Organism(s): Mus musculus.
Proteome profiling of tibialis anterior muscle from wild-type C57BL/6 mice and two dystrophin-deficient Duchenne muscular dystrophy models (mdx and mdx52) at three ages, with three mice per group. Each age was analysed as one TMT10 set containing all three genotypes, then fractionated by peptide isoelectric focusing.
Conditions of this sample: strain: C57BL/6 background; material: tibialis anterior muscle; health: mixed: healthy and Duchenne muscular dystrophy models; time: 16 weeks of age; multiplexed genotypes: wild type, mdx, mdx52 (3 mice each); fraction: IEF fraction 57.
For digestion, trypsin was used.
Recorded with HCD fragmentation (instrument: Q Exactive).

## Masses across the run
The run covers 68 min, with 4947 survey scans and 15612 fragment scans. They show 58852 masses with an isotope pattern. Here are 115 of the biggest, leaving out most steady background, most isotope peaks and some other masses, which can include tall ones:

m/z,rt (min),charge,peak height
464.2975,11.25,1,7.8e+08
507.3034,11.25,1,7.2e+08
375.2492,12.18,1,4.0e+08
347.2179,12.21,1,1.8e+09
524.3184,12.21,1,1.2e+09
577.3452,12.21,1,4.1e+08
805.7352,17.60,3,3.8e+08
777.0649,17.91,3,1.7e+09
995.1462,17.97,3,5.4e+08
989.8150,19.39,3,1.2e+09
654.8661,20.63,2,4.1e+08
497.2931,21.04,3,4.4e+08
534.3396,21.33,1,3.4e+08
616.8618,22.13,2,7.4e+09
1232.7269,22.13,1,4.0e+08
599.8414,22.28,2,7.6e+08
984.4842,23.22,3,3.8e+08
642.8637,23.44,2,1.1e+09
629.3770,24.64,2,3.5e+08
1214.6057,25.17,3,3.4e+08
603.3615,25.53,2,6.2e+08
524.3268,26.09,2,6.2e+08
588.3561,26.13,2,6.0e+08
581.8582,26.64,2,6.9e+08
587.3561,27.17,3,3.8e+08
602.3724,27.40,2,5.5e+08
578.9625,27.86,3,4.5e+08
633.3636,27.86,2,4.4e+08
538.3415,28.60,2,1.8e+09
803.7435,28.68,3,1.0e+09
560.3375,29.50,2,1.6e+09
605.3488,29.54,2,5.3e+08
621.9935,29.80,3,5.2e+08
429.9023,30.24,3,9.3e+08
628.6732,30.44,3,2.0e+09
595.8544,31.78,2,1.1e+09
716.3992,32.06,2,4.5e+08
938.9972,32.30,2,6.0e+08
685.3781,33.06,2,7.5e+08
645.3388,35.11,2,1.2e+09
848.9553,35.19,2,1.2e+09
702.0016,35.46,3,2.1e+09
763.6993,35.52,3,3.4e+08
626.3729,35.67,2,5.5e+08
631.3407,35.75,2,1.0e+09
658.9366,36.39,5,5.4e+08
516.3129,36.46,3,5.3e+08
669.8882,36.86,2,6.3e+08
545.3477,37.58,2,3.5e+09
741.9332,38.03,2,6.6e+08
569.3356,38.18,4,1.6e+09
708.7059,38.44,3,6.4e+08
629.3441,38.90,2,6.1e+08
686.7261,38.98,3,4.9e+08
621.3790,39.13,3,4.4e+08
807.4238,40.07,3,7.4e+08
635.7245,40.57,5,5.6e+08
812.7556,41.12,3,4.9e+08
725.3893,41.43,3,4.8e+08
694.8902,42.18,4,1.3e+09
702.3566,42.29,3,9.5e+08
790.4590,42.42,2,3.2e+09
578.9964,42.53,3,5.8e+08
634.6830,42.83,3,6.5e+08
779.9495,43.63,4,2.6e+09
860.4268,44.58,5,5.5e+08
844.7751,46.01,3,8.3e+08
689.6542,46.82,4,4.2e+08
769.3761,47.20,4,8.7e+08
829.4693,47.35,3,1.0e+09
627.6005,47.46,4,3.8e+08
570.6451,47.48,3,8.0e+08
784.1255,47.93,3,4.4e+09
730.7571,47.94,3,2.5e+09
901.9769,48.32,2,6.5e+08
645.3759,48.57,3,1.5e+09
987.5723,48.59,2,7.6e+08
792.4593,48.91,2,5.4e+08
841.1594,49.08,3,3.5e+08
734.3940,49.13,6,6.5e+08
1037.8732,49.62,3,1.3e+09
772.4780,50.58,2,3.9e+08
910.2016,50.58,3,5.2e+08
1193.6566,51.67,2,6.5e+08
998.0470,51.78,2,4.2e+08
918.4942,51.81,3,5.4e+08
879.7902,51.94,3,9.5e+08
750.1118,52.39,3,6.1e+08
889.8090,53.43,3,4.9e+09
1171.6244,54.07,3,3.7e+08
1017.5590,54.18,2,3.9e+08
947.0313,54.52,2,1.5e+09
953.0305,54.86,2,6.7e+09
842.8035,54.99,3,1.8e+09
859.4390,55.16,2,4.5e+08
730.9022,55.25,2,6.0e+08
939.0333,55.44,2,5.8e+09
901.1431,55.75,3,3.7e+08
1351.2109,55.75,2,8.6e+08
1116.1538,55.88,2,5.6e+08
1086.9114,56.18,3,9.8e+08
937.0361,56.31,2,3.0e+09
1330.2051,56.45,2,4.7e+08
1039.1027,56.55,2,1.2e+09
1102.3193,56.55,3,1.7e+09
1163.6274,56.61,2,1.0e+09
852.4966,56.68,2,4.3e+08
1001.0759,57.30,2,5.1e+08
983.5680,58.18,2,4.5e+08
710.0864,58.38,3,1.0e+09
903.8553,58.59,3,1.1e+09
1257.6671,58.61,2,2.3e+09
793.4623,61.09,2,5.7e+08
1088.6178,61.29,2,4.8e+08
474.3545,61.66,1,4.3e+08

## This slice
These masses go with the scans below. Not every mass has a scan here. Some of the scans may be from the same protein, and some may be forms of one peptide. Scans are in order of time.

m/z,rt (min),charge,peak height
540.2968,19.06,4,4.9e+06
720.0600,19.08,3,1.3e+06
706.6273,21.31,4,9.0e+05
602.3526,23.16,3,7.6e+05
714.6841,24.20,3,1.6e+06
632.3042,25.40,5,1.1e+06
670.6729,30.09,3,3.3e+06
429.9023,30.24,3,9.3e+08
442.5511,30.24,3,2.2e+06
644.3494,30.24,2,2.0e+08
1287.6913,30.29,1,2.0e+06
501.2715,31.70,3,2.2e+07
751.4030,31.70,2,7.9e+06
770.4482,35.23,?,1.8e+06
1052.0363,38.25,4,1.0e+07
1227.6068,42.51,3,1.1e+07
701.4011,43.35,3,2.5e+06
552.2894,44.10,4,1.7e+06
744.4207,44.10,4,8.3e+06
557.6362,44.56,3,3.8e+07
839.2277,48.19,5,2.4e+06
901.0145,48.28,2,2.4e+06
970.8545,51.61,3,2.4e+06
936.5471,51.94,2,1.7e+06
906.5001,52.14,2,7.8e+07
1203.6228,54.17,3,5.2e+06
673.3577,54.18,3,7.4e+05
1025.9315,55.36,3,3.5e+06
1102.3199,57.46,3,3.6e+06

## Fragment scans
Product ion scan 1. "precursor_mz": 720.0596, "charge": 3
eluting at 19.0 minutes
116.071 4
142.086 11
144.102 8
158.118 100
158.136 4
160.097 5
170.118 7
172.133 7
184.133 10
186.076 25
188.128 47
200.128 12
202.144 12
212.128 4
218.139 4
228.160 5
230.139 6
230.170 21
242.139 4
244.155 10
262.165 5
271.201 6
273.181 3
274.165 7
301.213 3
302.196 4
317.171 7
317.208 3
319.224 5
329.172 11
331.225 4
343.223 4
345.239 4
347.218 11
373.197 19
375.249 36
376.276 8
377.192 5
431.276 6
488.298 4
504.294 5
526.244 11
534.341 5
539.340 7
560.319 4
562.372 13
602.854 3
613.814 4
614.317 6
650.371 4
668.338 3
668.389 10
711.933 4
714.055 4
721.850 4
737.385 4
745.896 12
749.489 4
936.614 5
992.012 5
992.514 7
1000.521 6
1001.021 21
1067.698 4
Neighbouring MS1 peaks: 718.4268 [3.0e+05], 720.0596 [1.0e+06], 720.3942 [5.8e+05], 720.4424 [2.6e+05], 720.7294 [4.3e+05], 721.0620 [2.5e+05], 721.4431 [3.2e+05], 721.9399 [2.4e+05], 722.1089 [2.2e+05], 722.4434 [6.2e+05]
Peptide call: (+229.16)-K(+229.16)ESEASREDEYK(+229.16)
Est. probability: 90%
Source protein: Protein phosphatase 1 regulatory subunit 12A (Ppp1r12a, Q9DBR7)
Interpreted peaks: {"230.170": "tag ion", "745.896": "b9++", "668.389": "y3", "376.276": "y1", "539.340": "y2", "650.371": "y3-H2O", "613.814": "y8++", "737.385": "b9-NH3++", "714.055": "precursor-H2O+++", "721.850": "y10++"}

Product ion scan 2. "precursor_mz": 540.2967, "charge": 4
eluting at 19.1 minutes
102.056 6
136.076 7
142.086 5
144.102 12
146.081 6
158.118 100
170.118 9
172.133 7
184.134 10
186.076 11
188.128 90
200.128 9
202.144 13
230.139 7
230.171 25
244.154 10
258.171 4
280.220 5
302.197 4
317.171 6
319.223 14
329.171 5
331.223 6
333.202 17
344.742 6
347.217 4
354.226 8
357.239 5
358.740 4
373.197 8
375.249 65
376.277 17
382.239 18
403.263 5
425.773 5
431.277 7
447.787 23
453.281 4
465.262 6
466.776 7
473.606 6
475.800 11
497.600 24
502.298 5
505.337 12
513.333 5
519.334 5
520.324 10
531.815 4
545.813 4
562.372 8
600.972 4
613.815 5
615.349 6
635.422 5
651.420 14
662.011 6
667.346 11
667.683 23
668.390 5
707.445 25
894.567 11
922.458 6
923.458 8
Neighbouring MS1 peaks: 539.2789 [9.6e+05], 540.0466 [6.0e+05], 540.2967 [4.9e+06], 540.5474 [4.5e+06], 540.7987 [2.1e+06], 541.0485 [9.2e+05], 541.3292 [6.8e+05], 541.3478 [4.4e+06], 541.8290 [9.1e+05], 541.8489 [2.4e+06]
The same neutral mass as scan 1, at another charge and at about the same time. Shared peaks include that scan's y1, y3 and y8++.
Peptide call: (+229.16)-K(+229.16)ESEASREDEYK(+229.16)
Est. probability: 90%
Source protein: Protein phosphatase 1 regulatory subunit 12A (Ppp1r12a, Q9DBR7)
Interpreted peaks: {"230.171": "tag ion", "497.600": "b9+++", "376.277": "y1", "136.076": "immonium Y", "466.776": "b4++", "615.349": "b7-NH3++", "102.056": "immonium E", "668.390": "y3", "502.298": "b5++", "613.815": "y8++", "358.740": "b2++", "545.813": "b6++"}

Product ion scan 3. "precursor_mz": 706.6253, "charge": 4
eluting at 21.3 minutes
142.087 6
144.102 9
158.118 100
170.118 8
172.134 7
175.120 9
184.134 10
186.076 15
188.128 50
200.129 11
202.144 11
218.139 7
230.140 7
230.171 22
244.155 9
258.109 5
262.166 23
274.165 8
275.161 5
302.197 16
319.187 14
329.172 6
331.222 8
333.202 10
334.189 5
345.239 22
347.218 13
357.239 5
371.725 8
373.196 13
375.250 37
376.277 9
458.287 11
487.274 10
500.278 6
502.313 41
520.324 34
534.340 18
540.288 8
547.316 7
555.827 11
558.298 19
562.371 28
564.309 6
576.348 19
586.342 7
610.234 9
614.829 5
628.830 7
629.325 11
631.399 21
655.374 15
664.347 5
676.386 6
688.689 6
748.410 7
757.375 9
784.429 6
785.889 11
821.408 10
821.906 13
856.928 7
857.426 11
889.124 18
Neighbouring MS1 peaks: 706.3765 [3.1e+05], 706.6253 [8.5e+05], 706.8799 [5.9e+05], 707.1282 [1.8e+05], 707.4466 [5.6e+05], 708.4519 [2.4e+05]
Peptide call: (+229.16)-EQVRQEQEAGEGAAPPREPSAK(+229.16) with an M+1 precursor
Est. probability: 99%
Source protein: F-box only protein 31 (Fbxo31, Q3TQF0)
Interpreted peaks: {"230.171": "tag ion", "631.399": "y4", "534.340": "y3", "655.374": "y11++", "821.906": "b13++ M+1", "555.827": "y8++", "785.889": "b12++", "857.426": "b14++ M+1", "487.274": "b2", "821.408": "b13++", "757.375": "b11++", "376.277": "y1", "371.725": "b4++", "331.222": "a1", "856.928": "b14++", "748.410": "y13++", "628.830": "b8++", "547.316": "y8-NH3++", "586.342": "b3", "564.309": "b7++", "500.278": "b6++", "664.347": "b9++", "258.109": "internal EAG"}

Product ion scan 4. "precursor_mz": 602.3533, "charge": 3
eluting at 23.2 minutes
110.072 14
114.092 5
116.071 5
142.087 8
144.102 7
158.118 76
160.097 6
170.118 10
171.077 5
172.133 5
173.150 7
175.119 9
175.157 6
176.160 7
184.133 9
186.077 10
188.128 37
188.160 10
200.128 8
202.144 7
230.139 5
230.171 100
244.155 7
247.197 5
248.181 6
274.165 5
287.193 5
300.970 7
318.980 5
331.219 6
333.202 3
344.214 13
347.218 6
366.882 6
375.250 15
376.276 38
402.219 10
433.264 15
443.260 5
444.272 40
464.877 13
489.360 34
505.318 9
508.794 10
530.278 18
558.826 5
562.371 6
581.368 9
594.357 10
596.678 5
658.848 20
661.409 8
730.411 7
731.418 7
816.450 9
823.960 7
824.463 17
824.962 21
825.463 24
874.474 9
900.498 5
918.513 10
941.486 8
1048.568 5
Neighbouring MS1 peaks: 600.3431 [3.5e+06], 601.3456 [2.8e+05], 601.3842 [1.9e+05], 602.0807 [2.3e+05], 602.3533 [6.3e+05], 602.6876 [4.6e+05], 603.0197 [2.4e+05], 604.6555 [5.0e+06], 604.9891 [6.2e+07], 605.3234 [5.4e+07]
Peptide call: (+229.16)-NAK(+229.16)DEQGDLK(+229.16)
Est. probability: 99%
Source protein: Zinc finger MYM-type protein 4 (Zmym4, A2A791)
Interpreted peaks: {"230.171": "tag ion", "444.272": "b4++", "376.276": "y1", "489.360": "y2", "658.848": "b8++", "344.214": "b1", "918.513": "y6", "508.794": "b5++", "661.409": "y4", "731.418": "y9++", "596.678": "precursor-NH3+++", "900.498": "y6-H2O"}

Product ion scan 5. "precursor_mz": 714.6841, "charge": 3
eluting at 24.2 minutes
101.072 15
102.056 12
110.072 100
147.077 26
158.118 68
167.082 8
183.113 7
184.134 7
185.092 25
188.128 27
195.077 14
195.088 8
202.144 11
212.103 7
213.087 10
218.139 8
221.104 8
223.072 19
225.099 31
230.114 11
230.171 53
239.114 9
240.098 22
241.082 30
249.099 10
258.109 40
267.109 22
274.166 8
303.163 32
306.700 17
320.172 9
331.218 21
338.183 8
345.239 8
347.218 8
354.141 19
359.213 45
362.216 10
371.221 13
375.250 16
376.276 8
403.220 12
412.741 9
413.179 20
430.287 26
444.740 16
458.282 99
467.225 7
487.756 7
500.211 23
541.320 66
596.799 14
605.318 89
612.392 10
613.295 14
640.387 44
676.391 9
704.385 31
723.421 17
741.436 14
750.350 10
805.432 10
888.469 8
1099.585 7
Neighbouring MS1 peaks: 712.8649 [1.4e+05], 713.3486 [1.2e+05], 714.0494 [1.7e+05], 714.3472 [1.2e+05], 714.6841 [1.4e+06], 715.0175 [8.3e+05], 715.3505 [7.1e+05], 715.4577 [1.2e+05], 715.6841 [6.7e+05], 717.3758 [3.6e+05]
Peptide call: (+229.16)-EVM(+15.99)VTTQEQTHISHEQ
Est. probability: 99%
Source protein: Titin (Ttn, A2ASS6)
Interpreted peaks: {"110.072": "immonium H", "458.282": "b2", "605.318": "b3", "541.320": "b3-CH4SO", "230.171": "tag ion", "359.213": "b1", "640.387": "b4-CH4SO", "258.109": "y2-H2O", "704.385": "b4", "225.099": "internal SH", "430.287": "a2", "147.077": "y1", "500.211": "y4", "267.109": "internal HE", "331.218": "a1", "413.179": "y3", "354.141": "internal SHE", "101.072": "immonium Q", "613.295": "y5", "741.436": "b5-CH4SO", "102.056": "immonium E", "230.114": "internal TQ", "805.432": "b5", "249.099": "internal HE-H2O", "750.350": "y6", "676.391": "a4", "320.172": "internal HIS-H2O", "239.114": "internal TH", "338.183": "internal HIS", "888.469": "b6-H2O", "221.104": "internal TH-H2O", "467.225": "internal ISHE", "212.103": "internal TQ-H2O", "1099.585": "b8-CH4SO"}

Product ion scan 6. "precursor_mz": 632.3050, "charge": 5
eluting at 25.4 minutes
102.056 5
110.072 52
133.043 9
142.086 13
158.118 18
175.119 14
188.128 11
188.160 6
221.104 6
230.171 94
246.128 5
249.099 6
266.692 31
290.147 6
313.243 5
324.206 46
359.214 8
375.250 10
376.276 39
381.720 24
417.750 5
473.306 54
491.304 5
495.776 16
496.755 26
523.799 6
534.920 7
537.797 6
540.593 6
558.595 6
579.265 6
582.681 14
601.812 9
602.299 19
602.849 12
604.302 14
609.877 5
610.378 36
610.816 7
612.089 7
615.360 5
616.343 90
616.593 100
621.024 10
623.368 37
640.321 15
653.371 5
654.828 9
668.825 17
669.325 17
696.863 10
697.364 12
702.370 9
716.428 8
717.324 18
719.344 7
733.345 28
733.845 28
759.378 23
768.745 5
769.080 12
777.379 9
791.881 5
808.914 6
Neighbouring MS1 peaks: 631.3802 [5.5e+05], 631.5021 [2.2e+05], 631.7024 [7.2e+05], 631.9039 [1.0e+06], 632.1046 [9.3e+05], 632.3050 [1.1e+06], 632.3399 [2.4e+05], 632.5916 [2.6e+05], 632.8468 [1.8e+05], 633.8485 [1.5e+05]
Peptide call: (+229.16)-SC(+57.02)K(+229.16)C(+57.02)SQEEHC(+57.02)LSSDLDDDRK(+229.16) with an M+1 precursor
Est. probability: 70%
Alternatives: (+229.16)-SC(+57.02)K(+229.16)C(+57.02)SQ(+0.98)EEHC(+57.02)LSSDLDDDRK(+229.16), 10%; other, 20%
The 1 Da shift has two readings: isotope or deamidation.
Source protein: LIM and cysteine-rich domains protein 1 (Lmcd1, Q8VEE1), if the peptide is right
Interpreted peaks for the leading candidate: {"230.171": "tag ion", "110.072": "immonium H", "324.206": "y3++", "376.276": "y1", "266.692": "y2++", "381.720": "y4++", "495.776": "y6++", "640.321": "y9++", "697.364": "y10++ M+1", "696.863": "y10++", "133.043": "immonium C(cam)", "417.750": "b3++", "102.056": "immonium E"}

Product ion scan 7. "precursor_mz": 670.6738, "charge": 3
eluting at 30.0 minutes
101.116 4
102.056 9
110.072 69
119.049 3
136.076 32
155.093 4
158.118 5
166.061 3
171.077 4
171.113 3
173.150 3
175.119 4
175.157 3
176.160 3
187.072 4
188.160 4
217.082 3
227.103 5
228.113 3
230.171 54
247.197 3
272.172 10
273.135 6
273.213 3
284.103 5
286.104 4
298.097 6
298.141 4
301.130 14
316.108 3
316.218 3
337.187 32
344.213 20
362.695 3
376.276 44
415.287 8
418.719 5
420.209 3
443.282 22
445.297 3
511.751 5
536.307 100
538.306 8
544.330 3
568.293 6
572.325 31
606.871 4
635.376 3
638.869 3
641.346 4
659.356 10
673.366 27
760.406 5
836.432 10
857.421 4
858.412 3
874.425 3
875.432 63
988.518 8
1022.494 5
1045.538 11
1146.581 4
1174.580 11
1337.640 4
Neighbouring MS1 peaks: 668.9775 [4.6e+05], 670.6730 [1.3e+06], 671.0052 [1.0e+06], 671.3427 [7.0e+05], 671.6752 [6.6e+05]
Peptide call: (+229.16)-NVESTDIGEYHC(+57.02)K(+229.16)
Est. probability: 99%
Source protein: Titin (Ttn, A2ASS6)
Interpreted peaks: {"536.307": "y2", "110.072": "immonium H", "875.432": "b6", "230.171": "tag ion", "376.276": "y1", "136.076": "immonium Y", "337.187": "y3++", "572.325": "b3", "673.366": "y3", "443.282": "b2", "344.213": "b1", "301.130": "internal YH", "1174.580": "b9", "1045.538": "b8", "659.356": "b4", "836.432": "y4", "102.056": "immonium E", "415.287": "a2", "988.518": "b7", "298.097": "internal HC(+57.02)", "568.293": "y7++", "273.135": "internal YH-CO", "418.719": "y4++", "1022.494": "y6", "511.751": "y6++", "760.406": "b5", "641.346": "b4-H2O", "857.421": "b6-H2O", "1337.640": "b10", "187.072": "internal GE", "1146.581": "a9", "316.218": "a1", "544.330": "a3", "858.412": "b6-NH3", "171.113": "internal IG", "217.082": "internal ES"}

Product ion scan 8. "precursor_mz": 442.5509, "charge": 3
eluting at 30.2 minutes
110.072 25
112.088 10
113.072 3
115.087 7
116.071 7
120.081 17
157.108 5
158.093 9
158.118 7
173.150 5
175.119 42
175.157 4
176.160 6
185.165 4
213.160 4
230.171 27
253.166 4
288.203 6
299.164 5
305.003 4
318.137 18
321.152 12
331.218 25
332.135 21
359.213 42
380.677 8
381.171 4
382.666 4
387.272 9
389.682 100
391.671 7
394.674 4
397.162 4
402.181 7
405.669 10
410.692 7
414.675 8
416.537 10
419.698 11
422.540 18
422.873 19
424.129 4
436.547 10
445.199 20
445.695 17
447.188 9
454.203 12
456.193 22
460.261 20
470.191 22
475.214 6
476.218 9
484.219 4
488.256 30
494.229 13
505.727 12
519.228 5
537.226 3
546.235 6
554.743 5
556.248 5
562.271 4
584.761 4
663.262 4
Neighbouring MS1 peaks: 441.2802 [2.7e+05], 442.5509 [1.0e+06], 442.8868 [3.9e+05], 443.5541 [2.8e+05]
Peptide call: unassigned

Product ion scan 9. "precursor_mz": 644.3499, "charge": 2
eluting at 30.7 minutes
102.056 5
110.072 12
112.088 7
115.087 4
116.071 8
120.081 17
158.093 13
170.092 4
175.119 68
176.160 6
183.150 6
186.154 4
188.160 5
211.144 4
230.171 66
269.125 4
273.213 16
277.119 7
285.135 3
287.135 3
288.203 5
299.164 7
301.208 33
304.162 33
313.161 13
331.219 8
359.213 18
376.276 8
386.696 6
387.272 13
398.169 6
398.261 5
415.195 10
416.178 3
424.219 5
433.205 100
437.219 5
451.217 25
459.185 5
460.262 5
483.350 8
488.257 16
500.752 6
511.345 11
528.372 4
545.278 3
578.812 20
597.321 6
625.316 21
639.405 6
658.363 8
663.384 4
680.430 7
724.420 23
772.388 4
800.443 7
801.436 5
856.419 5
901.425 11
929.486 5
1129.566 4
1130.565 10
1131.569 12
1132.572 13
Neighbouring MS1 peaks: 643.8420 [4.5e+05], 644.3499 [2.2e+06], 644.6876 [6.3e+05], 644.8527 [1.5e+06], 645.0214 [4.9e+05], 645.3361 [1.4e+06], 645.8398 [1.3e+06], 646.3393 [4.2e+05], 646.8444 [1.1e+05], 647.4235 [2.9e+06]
Peptide call: (+229.16)-EEHFEVLR
Est. probability: 99%
Source protein: Titin (Ttn, A2ASS6)
Interpreted peaks: {"175.119": "y1", "230.171": "tag ion", "451.217": "b5++", "625.316": "b3", "359.213": "b1", "120.081": "immonium F", "488.257": "b2", "387.272": "y3", "158.093": "y1-NH3", "110.072": "immonium H", "901.425": "b5", "331.219": "a1", "800.443": "y6", "112.088": "immonium R-NH3", "597.321": "a3", "386.696": "b4++", "500.752": "b6++", "460.262": "a2", "102.056": "immonium E", "288.203": "y2", "929.486": "y7", "772.388": "b4", "663.384": "y5"}

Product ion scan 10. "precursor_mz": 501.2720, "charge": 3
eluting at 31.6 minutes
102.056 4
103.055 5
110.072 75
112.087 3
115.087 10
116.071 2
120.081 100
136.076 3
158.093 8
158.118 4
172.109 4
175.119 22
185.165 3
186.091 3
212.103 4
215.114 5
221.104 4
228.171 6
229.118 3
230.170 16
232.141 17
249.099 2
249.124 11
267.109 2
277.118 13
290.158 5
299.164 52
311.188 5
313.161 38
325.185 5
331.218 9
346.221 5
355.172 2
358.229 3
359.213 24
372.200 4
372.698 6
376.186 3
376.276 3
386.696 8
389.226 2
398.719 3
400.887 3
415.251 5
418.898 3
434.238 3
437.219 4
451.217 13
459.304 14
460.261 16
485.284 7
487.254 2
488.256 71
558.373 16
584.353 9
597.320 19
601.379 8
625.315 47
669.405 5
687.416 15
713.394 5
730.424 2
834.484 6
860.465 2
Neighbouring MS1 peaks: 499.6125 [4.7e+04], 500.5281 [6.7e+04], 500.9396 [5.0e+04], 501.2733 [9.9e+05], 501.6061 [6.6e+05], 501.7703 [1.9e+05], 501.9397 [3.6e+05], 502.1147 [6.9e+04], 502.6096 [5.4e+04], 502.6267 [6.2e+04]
Relative to scan 9, the neutral mass is about 214.11 Da heavier. The peaks in common include scan 9's b1, b2, b3, b4++, b5++ and y1. Moved by the same mass: scan 9's y3 to 601.379 (y5 here).
Peptide call: (+229.16)-EEHFEVLR(+0.98)GR
Est. probability: 90%
Source protein: Titin (Ttn, A2ASS6)
Interpreted peaks: {"120.081": "immonium F", "110.072": "immonium H", "488.256": "b2", "625.315": "b3", "313.161": "b3++", "359.213": "b1", "175.119": "y1", "597.320": "a3", "232.141": "y2", "230.170": "tag ion", "460.261": "a2", "451.217": "b5++", "277.118": "internal FE", "249.124": "internal FE-CO", "584.353": "y5-NH3", "331.218": "a1", "386.696": "b4++", "601.379": "y5", "158.093": "y1-NH3", "485.284": "y4-NH3", "215.114": "y2-NH3", "713.394": "y6-NH3", "372.200": "y3-NH3", "102.056": "immonium E", "112.087": "immonium R-NH3", "229.118": "internal EV", "376.186": "internal FEV", "389.226": "y3", "730.424": "y6", "860.465": "y7-NH3", "249.099": "internal EH-H2O", "267.109": "internal EH"}

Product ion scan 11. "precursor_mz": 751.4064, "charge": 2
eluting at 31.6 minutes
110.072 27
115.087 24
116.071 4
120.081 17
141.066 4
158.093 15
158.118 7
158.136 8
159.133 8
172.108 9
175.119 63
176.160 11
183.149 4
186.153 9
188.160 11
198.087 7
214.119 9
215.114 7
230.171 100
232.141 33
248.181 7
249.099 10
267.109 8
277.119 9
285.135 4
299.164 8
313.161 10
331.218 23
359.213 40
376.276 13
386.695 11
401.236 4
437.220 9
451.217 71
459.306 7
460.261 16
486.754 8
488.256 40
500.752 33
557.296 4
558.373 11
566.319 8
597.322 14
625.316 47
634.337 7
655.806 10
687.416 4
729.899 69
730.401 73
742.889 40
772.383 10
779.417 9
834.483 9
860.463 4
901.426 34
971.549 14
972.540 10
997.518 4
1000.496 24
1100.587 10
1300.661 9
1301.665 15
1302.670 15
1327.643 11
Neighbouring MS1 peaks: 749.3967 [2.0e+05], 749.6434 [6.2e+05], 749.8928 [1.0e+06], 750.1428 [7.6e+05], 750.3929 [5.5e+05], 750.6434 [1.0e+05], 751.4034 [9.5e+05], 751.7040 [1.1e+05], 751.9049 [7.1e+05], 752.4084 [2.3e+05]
Peptide call: (+229.16)-EEHFEVLRGR with an M+1 precursor
Est. probability: 90%
Source protein: Titin (Ttn, A2ASS6)
Interpreted peaks: {"230.171": "tag ion", "451.217": "b5++", "175.119": "y1", "625.316": "b3", "359.213": "b1", "488.256": "b2", "901.426": "b5", "232.141": "y2", "500.752": "b6++", "110.072": "immonium H", "1000.496": "b6", "331.218": "a1", "120.081": "immonium F", "460.261": "a2", "158.093": "y1-NH3", "597.322": "a3", "249.099": "internal EH-H2O", "772.383": "b4", "277.119": "internal FE", "267.109": "internal EH", "215.114": "y2-NH3", "285.135": "internal HF", "557.296": "b7++"}

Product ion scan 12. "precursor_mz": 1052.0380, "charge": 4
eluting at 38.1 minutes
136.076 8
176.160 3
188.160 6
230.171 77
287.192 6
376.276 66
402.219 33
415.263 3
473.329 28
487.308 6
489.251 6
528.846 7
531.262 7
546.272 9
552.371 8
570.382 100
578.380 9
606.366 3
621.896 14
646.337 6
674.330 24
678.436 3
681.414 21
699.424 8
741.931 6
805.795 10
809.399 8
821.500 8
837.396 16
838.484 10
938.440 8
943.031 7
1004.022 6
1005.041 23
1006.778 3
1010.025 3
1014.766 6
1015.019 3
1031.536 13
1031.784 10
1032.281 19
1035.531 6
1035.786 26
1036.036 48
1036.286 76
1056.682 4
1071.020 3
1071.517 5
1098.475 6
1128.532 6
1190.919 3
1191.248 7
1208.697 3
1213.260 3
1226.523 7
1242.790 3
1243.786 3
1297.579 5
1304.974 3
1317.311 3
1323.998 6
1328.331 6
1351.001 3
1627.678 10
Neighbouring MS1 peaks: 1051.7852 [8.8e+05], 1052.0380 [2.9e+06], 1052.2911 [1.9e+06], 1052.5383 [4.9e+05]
Peptide call: (+229.16)-GDSGQYTC(+57.02)QATNDVGK(+229.16)DM(+15.99)C(+57.02)SAQLSVK(+229.16)EPPK(+229.16) with an M+1 precursor
Est. probability: 99%
Source protein: Titin (Ttn, A2ASS6)
Interpreted peaks: {"570.382": "y3", "230.171": "tag ion", "1036.286": "precursor-CH4SO++++ M+2", "376.276": "y1", "1036.036": "precursor-CH4SO++++ M+1", "402.219": "b2", "473.329": "y2", "1035.786": "precursor-CH4SO++++", "674.330": "b5", "681.414": "y4-H2O", "837.396": "b6", "621.896": "y7++", "1627.678": "b13", "546.272": "b4", "578.380": "y6++", "552.371": "y3-H2O", "821.500": "y11++", "938.440": "b7", "136.076": "immonium Y", "809.399": "a6", "699.424": "y4", "1226.523": "b9", "528.846": "y5++", "487.308": "internal K(+229.16)E", "1098.475": "b8", "489.251": "b3", "287.192": "b1", "646.337": "a5", "1128.532": "b17++", "1071.517": "b16++ M+1", "1297.579": "b10", "1056.682": "y5", "678.436": "y8++", "1243.786": "y7 M+1", "1242.790": "y7", "1071.020": "b16++"}

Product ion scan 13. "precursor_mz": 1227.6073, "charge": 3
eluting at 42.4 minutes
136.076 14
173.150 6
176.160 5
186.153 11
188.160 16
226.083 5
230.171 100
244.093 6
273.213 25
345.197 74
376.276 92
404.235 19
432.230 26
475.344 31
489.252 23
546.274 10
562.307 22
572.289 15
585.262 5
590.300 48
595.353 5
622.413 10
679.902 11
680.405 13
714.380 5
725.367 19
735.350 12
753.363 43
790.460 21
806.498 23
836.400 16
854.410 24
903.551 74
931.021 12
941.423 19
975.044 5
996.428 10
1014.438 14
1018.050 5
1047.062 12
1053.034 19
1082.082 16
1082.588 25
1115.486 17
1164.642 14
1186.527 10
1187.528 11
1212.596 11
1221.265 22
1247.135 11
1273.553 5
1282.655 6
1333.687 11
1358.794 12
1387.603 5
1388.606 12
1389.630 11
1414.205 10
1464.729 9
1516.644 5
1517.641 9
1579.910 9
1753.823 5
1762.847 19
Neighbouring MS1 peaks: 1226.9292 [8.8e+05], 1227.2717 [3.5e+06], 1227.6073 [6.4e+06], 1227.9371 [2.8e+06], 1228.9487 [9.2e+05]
Peptide call: (+229.16)-DSGTYTC(+57.02)TASNEAGSSSSSAAVAVREPPSFVK(+229.16) with an M+2 precursor
Est. probability: 99%
Source protein: Titin (Ttn, A2ASS6)
Interpreted peaks: {"230.171": "tag ion", "376.276": "y1", "345.197": "b1", "903.551": "y6", "590.300": "b4", "753.363": "b5", "475.344": "y2", "432.230": "b2", "1082.588": "y20++ M+1", "854.410": "b6", "489.252": "b3", "806.498": "y5", "562.307": "a4", "1221.265": "precursor-NH3+++", "725.367": "a5", "404.235": "a2", "1115.486": "b8", "836.400": "b6-H2O", "1082.082": "y20++", "572.289": "b4-H2O", "136.076": "immonium Y", "1014.438": "b7", "680.405": "y10++ M+1", "1388.606": "b11 M+1", "1358.794": "y10", "735.350": "b5-H2O", "931.021": "y16++", "1247.135": "y23++", "679.902": "y10++", "1187.528": "b9 M+1", "1186.527": "b9", "996.428": "b7-H2O", "622.413": "y3", "1517.641": "b12 M+1", "244.093": "internal NE", "1282.655": "y24++", "1387.603": "b11", "1516.644": "b12", "1018.050": "y18++", "1273.553": "b10", "226.083": "internal NE-H2O"}

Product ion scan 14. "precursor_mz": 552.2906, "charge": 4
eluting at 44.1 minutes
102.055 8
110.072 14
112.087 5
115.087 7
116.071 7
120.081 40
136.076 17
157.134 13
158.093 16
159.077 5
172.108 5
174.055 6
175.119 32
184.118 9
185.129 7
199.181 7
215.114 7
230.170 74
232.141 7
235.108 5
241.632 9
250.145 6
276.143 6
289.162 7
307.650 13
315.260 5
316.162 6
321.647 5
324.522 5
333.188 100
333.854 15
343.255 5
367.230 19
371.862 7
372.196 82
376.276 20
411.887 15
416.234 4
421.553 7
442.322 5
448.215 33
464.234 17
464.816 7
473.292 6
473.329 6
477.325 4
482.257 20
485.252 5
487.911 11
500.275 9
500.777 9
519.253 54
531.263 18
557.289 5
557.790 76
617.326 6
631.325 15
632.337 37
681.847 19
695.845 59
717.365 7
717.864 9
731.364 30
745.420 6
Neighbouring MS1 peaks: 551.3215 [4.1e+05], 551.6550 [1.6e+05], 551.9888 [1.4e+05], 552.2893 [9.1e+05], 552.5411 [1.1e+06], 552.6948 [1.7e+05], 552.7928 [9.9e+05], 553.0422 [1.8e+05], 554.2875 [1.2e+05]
Peptide call: (+229.16)-HDC(+57.02)K(+229.16)DFEALLADTGR
Est. probability: 99%
Source protein: Protein mono-ADP-ribosyltransferase PARP16 (Parp16, Q7TMM8)
Interpreted peaks: {"333.188": "y3", "372.196": "b5+++", "557.790": "b5++", "230.170": "tag ion", "695.845": "b7++", "519.253": "y5", "120.081": "immonium F", "632.337": "y6", "448.215": "y4", "175.119": "y1", "731.364": "b8++", "482.257": "b2", "367.230": "b1", "464.234": "b7+++", "158.093": "y1-NH3", "631.325": "b6++", "333.854": "b4+++", "110.072": "immonium H", "157.134": "internal AL-CO", "487.911": "b8+++", "184.118": "b1++", "500.777": "b4++ M+1", "500.275": "b4++", "241.632": "b2++", "102.055": "immonium E", "232.141": "y2", "185.129": "internal AL", "215.114": "y2-NH3", "473.292": "internal K(+229.16)D", "745.420": "y7", "316.162": "y3-NH3", "159.077": "internal TG", "112.087": "immonium R-NH3", "321.647": "b3++"}

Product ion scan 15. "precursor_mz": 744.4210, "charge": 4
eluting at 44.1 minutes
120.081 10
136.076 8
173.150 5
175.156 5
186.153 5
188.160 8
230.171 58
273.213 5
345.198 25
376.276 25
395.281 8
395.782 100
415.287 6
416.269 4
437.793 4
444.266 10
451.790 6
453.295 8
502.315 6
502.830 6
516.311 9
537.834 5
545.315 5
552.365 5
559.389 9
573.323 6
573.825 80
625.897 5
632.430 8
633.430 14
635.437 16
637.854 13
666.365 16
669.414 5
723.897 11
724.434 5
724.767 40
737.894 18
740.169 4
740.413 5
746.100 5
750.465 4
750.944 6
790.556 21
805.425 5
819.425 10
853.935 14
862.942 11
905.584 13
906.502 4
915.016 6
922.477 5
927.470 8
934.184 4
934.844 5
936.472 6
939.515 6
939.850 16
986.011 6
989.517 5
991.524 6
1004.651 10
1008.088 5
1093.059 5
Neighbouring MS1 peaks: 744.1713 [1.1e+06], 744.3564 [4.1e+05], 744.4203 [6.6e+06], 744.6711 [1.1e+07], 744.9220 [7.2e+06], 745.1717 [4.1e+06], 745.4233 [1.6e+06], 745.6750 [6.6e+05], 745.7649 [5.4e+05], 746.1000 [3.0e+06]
Peptide call: (+229.16)-DVTK(+229.16)EDQGE(+14.02)YSFVVDGK(+229.16)K(+229.16)
Est. probability: 90%
Source protein: Titin (Ttn, A2ASS6)
Interpreted peaks: {"395.782": "y3++", "573.825": "b6++", "230.171": "tag ion", "345.198": "b1", "376.276": "y1", "790.556": "y3", "737.894": "b9++", "666.365": "b8++", "853.935": "b11-H2O++", "637.854": "b7++", "905.584": "y4", "862.942": "b11++", "1004.651": "y5", "444.266": "b2", "819.425": "b10++", "120.081": "immonium F", "516.311": "b5++", "136.076": "immonium Y", "453.295": "y4++", "927.470": "b12-H2O++", "451.790": "b4++", "750.944": "y9++", "415.287": "internal GK(+229.16)", "502.830": "y5++", "915.016": "y12++", "986.011": "b13++", "936.472": "b12++", "545.315": "b3", "1093.059": "b15++", "552.365": "y6++", "669.414": "y8++", "625.897": "y7++", "906.502": "y12-NH3++", "740.169": "precursor-NH3++++", "416.269": "a2"}

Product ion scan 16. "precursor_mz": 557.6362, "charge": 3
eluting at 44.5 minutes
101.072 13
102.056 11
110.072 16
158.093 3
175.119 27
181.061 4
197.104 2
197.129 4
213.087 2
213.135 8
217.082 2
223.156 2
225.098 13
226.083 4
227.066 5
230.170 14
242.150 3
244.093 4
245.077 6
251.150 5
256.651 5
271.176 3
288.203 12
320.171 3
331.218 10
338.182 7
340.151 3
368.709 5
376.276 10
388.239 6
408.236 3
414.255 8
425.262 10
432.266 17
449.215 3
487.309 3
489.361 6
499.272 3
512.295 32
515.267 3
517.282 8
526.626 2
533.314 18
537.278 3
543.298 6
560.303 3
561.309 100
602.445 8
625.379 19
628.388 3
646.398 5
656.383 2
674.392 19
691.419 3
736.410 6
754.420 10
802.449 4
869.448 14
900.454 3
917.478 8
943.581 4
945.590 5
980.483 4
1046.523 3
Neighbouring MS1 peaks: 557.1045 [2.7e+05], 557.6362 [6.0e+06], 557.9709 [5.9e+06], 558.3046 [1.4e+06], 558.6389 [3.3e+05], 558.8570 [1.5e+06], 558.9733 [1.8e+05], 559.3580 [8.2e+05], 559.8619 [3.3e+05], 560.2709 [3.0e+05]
Peptide call: (+229.16)-TTELQDELSHLR
Est. probability: 99%
Source protein: Mitochondrial fission regulator 1-like (Mtfr1l, Q9CWE0)
Interpreted peaks: {"561.309": "b3", "512.295": "y4", "175.119": "y1", "674.392": "b4", "625.379": "y5", "533.314": "a3", "432.266": "b2", "110.072": "immonium H", "230.170": "tag ion", "869.448": "y7", "101.072": "immonium Q", "225.098": "internal SH", "288.203": "y2", "102.056": "immonium E", "425.262": "y3", "754.420": "y6", "331.218": "b1", "213.135": "y3++", "414.255": "b2-H2O", "917.478": "b6", "338.182": "internal LSH", "543.298": "b3-H2O", "245.077": "internal DE", "736.410": "y6-H2O", "227.066": "internal DE-H2O", "646.398": "a4", "251.150": "internal HL", "368.709": "y6-H2O++", "256.651": "y4++", "980.483": "y8-NH3", "802.449": "b5", "244.093": "internal QD", "900.454": "b6-NH3", "158.093": "y1-NH3", "320.171": "internal LSH-H2O", "1046.523": "b7", "408.236": "y3-NH3", "271.176": "y2-NH3", "242.150": "internal LQ", "197.104": "internal SH-CO", "656.383": "b4-H2O", "223.156": "internal HL-CO", "217.082": "internal DE-CO"}

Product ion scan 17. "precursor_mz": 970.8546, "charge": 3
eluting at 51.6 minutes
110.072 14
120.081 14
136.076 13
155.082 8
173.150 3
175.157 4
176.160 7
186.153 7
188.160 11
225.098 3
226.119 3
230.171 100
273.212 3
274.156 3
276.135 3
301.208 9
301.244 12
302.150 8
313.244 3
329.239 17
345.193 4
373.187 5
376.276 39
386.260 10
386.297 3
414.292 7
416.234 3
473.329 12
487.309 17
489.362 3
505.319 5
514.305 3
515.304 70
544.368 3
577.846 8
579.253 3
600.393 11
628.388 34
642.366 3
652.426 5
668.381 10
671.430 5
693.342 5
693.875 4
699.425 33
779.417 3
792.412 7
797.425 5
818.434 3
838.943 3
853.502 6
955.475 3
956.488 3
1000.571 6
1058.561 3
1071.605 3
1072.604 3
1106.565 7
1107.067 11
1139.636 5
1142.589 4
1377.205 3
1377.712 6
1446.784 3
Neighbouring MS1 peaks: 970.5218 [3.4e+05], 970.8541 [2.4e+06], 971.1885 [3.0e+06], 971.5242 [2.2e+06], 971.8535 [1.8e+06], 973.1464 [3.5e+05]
Peptide call: (+229.16)-VGEIAPGFAYSE(+14.02)YEK(+229.16)EYEK(+229.16)
Est. probability: 85%
Alternatives: other, 15%
Source protein: Titin (Ttn, A2ASS6)
Interpreted peaks: {"230.171": "tag ion", "515.304": "b3", "376.276": "y1", "628.388": "b4", "699.425": "b5", "329.239": "b1", "487.309": "a3", "120.081": "immonium F", "136.076": "immonium Y", "301.244": "a1", "1107.067": "y14++ M+1", "600.393": "a4", "386.260": "b2", "668.381": "y3", "577.846": "y5++", "302.150": "internal PGF", "155.082": "internal PG", "1106.565": "y14++", "853.502": "b7", "1000.571": "b8", "671.430": "a5", "505.319": "y2", "373.187": "internal APGF", "797.425": "y4", "226.119": "internal APG", "276.135": "internal GFA", "1446.784": "y7", "779.417": "y4-H2O", "1072.604": "b9 M+1", "642.366": "y6++", "838.943": "y9++", "1071.605": "b9"}

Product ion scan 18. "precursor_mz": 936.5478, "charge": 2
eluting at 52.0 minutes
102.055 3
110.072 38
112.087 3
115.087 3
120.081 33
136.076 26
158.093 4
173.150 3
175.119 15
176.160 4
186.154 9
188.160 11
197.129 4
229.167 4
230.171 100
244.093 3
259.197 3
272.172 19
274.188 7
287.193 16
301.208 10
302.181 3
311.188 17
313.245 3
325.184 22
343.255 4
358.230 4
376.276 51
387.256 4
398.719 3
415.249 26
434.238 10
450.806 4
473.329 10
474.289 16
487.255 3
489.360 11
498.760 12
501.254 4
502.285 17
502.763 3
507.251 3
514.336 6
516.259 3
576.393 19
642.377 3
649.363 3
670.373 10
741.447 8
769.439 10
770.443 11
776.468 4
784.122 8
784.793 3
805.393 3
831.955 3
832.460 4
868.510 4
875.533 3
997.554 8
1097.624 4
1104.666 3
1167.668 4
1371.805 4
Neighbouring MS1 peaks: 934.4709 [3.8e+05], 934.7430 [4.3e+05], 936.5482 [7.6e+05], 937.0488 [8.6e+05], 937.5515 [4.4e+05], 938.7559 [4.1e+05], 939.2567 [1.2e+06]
Peptide call: (+229.16)-GQSPAVVEVAESLK(+229.16)
Est. probability: 99%
Source protein: 3',5'-cyclic-AMP phosphodiesterase 4A (Pde4a, O89084)
Interpreted peaks: {"230.171": "tag ion", "376.276": "y1", "415.249": "b2", "576.393": "y3", "502.285": "b3", "287.193": "b1", "474.289": "a3", "489.360": "y2", "769.439": "b6", "670.373": "b5", "997.554": "b8", "741.447": "a6", "387.256": "a2", "868.510": "b7", "776.468": "y5", "1167.668": "b10", "642.377": "a5", "875.533": "y6", "102.055": "immonium E", "259.197": "a1"}

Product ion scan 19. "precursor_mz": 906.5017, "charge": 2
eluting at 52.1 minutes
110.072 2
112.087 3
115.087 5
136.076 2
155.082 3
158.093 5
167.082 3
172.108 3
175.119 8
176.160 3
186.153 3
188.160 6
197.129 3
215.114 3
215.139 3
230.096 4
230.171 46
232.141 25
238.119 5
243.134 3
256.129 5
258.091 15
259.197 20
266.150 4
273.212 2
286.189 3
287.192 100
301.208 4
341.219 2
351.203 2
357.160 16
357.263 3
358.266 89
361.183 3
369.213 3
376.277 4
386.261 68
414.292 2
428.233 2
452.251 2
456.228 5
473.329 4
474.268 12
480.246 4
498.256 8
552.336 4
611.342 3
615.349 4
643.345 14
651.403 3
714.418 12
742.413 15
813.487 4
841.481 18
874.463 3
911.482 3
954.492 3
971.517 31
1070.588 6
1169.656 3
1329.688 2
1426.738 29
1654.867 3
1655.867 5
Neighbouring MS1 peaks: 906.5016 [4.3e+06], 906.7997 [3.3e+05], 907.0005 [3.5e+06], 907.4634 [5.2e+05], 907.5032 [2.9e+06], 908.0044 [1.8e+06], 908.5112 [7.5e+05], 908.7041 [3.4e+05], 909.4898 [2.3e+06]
Peptide call: (+229.16)-GVPC(+57.02)VVPGTLEIEGR
Est. probability: 99%
Source protein: Nebulin-related-anchoring protein (Nrap, Q80XB4)
Interpreted peaks: {"287.192": "b1", "358.266": "a2", "386.261": "b2", "230.171": "tag ion", "971.517": "y9", "1426.738": "y13", "232.141": "y2", "259.197": "a1", "841.481": "b6", "357.160": "internal VPC(+57.02)", "742.413": "b5", "258.091": "internal PC(+57.02)", "643.345": "b4", "474.268": "y4", "714.418": "a5", "175.119": "y1", "498.256": "internal PGTLE", "1070.588": "y10", "158.093": "y1-NH3", "238.119": "internal PGT-H2O", "456.228": "internal VPC(+57.02)V", "256.129": "internal PGT", "615.349": "a4", "813.487": "a6", "230.096": "internal PC(+57.02)-CO", "243.134": "internal LE", "611.342": "internal PGTLEI", "954.492": "y9-NH3", "215.139": "internal TL", "361.183": "y3", "197.129": "internal VP", "215.114": "y2-NH3", "1169.656": "y11", "112.087": "immonium R-NH3", "155.082": "internal PG", "369.213": "internal PGTL", "874.463": "y8", "1329.688": "y12"}

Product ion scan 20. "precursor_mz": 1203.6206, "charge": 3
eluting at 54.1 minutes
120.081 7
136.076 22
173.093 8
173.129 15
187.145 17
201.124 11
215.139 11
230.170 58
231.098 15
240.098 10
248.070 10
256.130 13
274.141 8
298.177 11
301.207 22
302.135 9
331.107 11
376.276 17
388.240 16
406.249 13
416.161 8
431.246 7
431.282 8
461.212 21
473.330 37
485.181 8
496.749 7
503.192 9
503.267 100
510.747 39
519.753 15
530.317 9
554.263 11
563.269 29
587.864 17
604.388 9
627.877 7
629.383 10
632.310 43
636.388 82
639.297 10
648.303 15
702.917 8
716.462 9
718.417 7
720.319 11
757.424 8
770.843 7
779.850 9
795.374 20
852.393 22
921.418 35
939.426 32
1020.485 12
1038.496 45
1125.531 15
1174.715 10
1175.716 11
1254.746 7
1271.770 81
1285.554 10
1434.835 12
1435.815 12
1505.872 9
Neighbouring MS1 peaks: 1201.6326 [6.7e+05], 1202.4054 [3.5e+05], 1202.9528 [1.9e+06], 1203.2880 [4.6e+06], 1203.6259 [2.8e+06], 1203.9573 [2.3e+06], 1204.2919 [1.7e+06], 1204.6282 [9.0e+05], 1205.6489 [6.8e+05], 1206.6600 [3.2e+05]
Peptide call: (+229.16)-ASN(+0.98)EYGSVSC(+57.02)TATLTVTEAYPPTFLSRPK(+229.16) with an M+2 precursor
Est. probability: 90%
Source protein: Titin (Ttn, A2ASS6)
Interpreted peaks: {"503.267": "b3", "636.388": "y9++", "1271.770": "y9", "230.170": "tag ion", "1038.496": "b8", "632.310": "b4", "473.330": "y2", "921.418": "b7-H2O", "939.426": "b7", "852.393": "b6", "301.207": "b1", "136.076": "immonium Y", "795.374": "b5", "376.276": "y1", "187.145": "internal TL-CO", "587.864": "y8++", "388.240": "b2", "173.129": "internal TV-CO", "231.098": "internal TE", "1125.531": "b9", "256.130": "internal SVS-H2O", "1434.835": "y10", "1020.485": "b8-H2O", "201.124": "internal TV", "1175.716": "y8 M+1", "215.139": "internal TL", "248.070": "internal SC(+57.02)", "1174.715": "y8", "1285.554": "b10", "302.135": "internal TEA", "716.462": "y4", "1505.872": "y11", "173.093": "internal TA", "274.141": "internal SVS", "627.877": "y9-NH3++", "1254.746": "y9-NH3", "120.081": "immonium F"}

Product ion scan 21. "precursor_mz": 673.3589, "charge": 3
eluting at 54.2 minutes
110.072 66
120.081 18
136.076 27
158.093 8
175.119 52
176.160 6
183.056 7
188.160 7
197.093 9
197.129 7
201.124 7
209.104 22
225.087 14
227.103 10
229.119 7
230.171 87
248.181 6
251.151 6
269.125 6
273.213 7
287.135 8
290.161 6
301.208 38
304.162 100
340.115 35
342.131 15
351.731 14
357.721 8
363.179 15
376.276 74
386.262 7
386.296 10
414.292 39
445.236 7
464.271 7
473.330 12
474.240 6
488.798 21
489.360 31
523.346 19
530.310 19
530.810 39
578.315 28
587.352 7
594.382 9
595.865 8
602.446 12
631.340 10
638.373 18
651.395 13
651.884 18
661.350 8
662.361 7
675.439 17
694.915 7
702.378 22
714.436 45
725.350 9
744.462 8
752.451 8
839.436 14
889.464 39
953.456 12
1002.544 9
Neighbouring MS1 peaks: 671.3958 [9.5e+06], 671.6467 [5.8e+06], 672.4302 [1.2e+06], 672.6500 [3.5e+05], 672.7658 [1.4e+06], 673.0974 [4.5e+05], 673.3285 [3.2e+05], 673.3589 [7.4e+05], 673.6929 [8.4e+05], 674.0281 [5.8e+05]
Peptide call: (+229.16)-AYNM(+15.99)LDIIHAVIDER
Est. probability: 99%
Source protein: Propionyl-CoA carboxylase beta chain, mitochondrial (Pccb, Q99MN9)
Interpreted peaks: {"304.162": "y2", "230.171": "tag ion", "110.072": "immonium H", "175.119": "y1", "889.464": "b6-CH4SO", "301.208": "b1", "578.315": "b3", "136.076": "immonium Y", "702.378": "y6", "839.436": "y7", "953.456": "b6", "631.340": "y5", "725.350": "b4", "1002.544": "b7-CH4SO", "158.093": "y1-NH3", "661.350": "b4-CH4SO", "287.135": "y2-NH3", "464.271": "b2", "273.213": "a1"}

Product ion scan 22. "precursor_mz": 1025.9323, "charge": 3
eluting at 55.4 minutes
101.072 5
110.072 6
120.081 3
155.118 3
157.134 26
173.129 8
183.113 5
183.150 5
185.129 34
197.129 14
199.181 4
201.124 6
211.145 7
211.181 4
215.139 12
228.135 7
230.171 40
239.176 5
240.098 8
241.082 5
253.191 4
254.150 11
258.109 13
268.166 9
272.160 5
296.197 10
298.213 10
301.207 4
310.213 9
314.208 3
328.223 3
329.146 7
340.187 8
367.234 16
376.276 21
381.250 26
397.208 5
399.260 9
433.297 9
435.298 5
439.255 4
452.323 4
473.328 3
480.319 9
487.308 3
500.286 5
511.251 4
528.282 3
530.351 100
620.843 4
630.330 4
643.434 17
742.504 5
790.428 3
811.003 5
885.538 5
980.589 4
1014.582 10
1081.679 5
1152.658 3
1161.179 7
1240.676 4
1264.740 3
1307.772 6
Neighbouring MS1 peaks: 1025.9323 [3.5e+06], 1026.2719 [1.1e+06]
Peptide call: ALLTVQEPPSFVK(+229.16)EPEPLEVLPGK(+229.16)
Est. probability: 90%
Source protein: Titin (Ttn, A2ASS6)
Interpreted peaks: {"530.351": "y3", "230.171": "tag ion", "185.129": "b2", "157.134": "a2", "381.250": "b4-H2O", "376.276": "y1", "643.434": "y4", "367.234": "internal VLPG", "197.129": "internal LT-H2O", "258.109": "internal QE", "215.139": "internal LT", "298.213": "b3", "296.197": "internal LTV-H2O", "399.260": "b4", "433.297": "y2", "268.166": "internal LPG", "480.319": "b5-H2O", "310.213": "internal VLP", "173.129": "internal TV-CO", "240.098": "internal QE-H2O", "340.187": "internal EPL", "228.135": "internal VQ", "211.145": "internal PL", "1161.179": "y17++", "201.124": "internal TV", "1307.772": "y10", "742.504": "y5", "101.072": "immonium Q", "885.538": "internal PPSFVK(+229.16)", "183.113": "internal TV-H2O", "1081.679": "y8", "183.150": "internal PL-CO", "439.255": "internal PLEV", "528.282": "internal PPSFV", "487.308": "internal K(+229.16)E", "120.081": "immonium F", "1152.658": "y17-NH3++", "314.208": "internal LTV", "328.223": "internal LLT"}

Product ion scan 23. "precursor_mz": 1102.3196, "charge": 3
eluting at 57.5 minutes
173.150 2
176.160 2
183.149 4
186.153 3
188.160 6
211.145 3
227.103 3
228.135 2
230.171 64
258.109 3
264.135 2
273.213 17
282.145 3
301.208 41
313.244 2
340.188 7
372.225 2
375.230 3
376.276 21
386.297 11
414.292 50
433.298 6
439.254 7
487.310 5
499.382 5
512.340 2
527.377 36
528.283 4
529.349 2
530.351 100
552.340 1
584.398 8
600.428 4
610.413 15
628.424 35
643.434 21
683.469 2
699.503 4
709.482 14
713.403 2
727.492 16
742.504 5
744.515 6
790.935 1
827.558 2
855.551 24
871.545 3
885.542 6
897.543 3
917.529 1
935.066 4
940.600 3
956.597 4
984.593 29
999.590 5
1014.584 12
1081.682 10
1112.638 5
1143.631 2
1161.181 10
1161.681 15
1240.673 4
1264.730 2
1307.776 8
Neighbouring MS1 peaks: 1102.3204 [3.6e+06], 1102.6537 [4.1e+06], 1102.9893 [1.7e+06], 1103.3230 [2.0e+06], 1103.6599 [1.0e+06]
Against scan 22, the neutral mass is about 229.16 Da heavier. Shared peaks include scan 22's y1, y2, y3, y4, y5, y8 and y10. Shifted by that mass: scan 22's b2 to 414.292, b3 to 527.377, b4 to 628.424.
Peptide call: (+229.16)-ALLTVQEPPSFVK(+229.16)EPEPLEVLPGK(+229.16)
Est. probability: 99%
Source protein: Titin (Ttn, A2ASS6)
Interpreted peaks: {"530.351": "y3", "230.171": "tag ion", "414.292": "b2", "301.208": "b1", "527.377": "b3", "628.424": "b4", "984.593": "b7", "855.551": "b6", "643.434": "y4", "376.276": "y1", "273.213": "a1", "727.492": "b5", "1161.681": "b9-NH3", "610.413": "b4-H2O", "709.482": "b5-H2O", "386.297": "a2", "1081.682": "y8", "1307.776": "y10", "340.188": "internal EPL", "439.254": "internal PLEV", "433.298": "y2", "885.542": "internal PPSFVK(+229.16)", "742.504": "y5", "999.590": "b14++", "1112.638": "b16++", "499.382": "a3", "487.310": "internal K(+229.16)E", "183.149": "internal PL-CO", "935.066": "b13++", "600.428": "a4", "956.597": "a7", "528.283": "internal PPSFV", "227.103": "internal EP", "871.545": "y6", "897.543": "y12++", "258.109": "internal QE", "211.145": "internal PL", "282.145": "internal PPS", "713.403": "internal K(+229.16)EPE", "512.340": "y3-H2O", "228.135": "internal VQ", "827.558": "a6", "264.135": "internal PPS-H2O", "552.340": "internal PLEVL", "917.529": "internal PSFVK(+229.16)E"}

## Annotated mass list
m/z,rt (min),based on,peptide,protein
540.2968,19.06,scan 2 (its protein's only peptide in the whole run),(+229.16)-K(+229.16)ESEASREDEYK(+229.16),Ppp1r12a (rests on one peptide)
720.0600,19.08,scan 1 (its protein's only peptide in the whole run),(+229.16)-K(+229.16)ESEASREDEYK(+229.16),Ppp1r12a (rests on one peptide)
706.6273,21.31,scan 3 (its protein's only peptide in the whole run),(+229.16)-EQVRQEQEAGEGAAPPREPSAK(+229.16) with an M+1 precursor,Fbxo31 (rests on one peptide)
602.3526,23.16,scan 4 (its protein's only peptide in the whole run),(+229.16)-NAK(+229.16)DEQGDLK(+229.16),Zmym4 (rests on one peptide)
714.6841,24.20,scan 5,(+229.16)-EVM(+15.99)VTTQEQTHISHEQ,Ttn
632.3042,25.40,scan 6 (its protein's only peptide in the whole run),(+229.16)-SC(+57.02)K(+229.16)C(+57.02)SQEEHC(+57.02)LSSDLDDDRK(+229.16) with an M+1 precursor (uncertain),"Lmcd1, if the peptide is right (rests on one peptide)"
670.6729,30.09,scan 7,(+229.16)-NVESTDIGEYHC(+57.02)K(+229.16),Ttn
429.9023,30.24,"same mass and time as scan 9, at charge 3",(+229.16)-EEHFEVLR,Ttn
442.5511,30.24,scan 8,unknown,-
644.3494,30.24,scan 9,(+229.16)-EEHFEVLR,Ttn
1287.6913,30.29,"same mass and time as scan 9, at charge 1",(+229.16)-EEHFEVLR,Ttn
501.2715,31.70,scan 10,(+229.16)-EEHFEVLR(+0.98)GR,Ttn
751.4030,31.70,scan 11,(+229.16)-EEHFEVLRGR with an M+1 precursor,Ttn
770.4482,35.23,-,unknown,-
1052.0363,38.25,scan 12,(+229.16)-GDSGQYTC(+57.02)QATNDVGK(+229.16)DM(+15.99)C(+57.02)SAQLSVK(+229.16)EPPK(+229.16) with an M+1 precursor,Ttn
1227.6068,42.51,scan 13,(+229.16)-DSGTYTC(+57.02)TASNEAGSSSSSAAVAVREPPSFVK(+229.16) with an M+2 precursor,Ttn
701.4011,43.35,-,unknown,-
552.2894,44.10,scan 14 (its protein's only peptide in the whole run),(+229.16)-HDC(+57.02)K(+229.16)DFEALLADTGR,Parp16 (rests on one peptide)
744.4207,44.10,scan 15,(+229.16)-DVTK(+229.16)EDQGE(+14.02)YSFVVDGK(+229.16)K(+229.16),Ttn
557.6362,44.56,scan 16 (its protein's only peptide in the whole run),(+229.16)-TTELQDELSHLR,Mtfr1l (rests on one peptide)
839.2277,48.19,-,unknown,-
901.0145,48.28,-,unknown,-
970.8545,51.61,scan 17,(+229.16)-VGEIAPGFAYSE(+14.02)YEK(+229.16)EYEK(+229.16),Ttn
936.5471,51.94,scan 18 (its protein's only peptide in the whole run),(+229.16)-GQSPAVVEVAESLK(+229.16),Pde4a (rests on one peptide)
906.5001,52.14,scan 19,(+229.16)-GVPC(+57.02)VVPGTLEIEGR,Nrap
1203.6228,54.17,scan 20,(+229.16)-ASN(+0.98)EYGSVSC(+57.02)TATLTVTEAYPPTFLSRPK(+229.16) with an M+2 precursor,Ttn
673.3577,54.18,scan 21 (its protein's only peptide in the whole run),(+229.16)-AYNM(+15.99)LDIIHAVIDER,Pccb (rests on one peptide)
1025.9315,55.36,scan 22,ALLTVQEPPSFVK(+229.16)EPEPLEVLPGK(+229.16),Ttn
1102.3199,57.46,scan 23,(+229.16)-ALLTVQEPPSFVK(+229.16)EPEPLEVLPGK(+229.16),Ttn

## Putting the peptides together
- Scans 5, 7, 9, 10, 11, 12, 13, 15, 17, 20, 22 and 23: 10 peptides of Titin (Ttn, A2ASS6). These scans cover residues 496-511, 916-925, 1204-1222, 2333-2350, 4418-4446, 4598-4629, 6466-6478, 6773-6796 and 7224-7253 of its 35213 residues.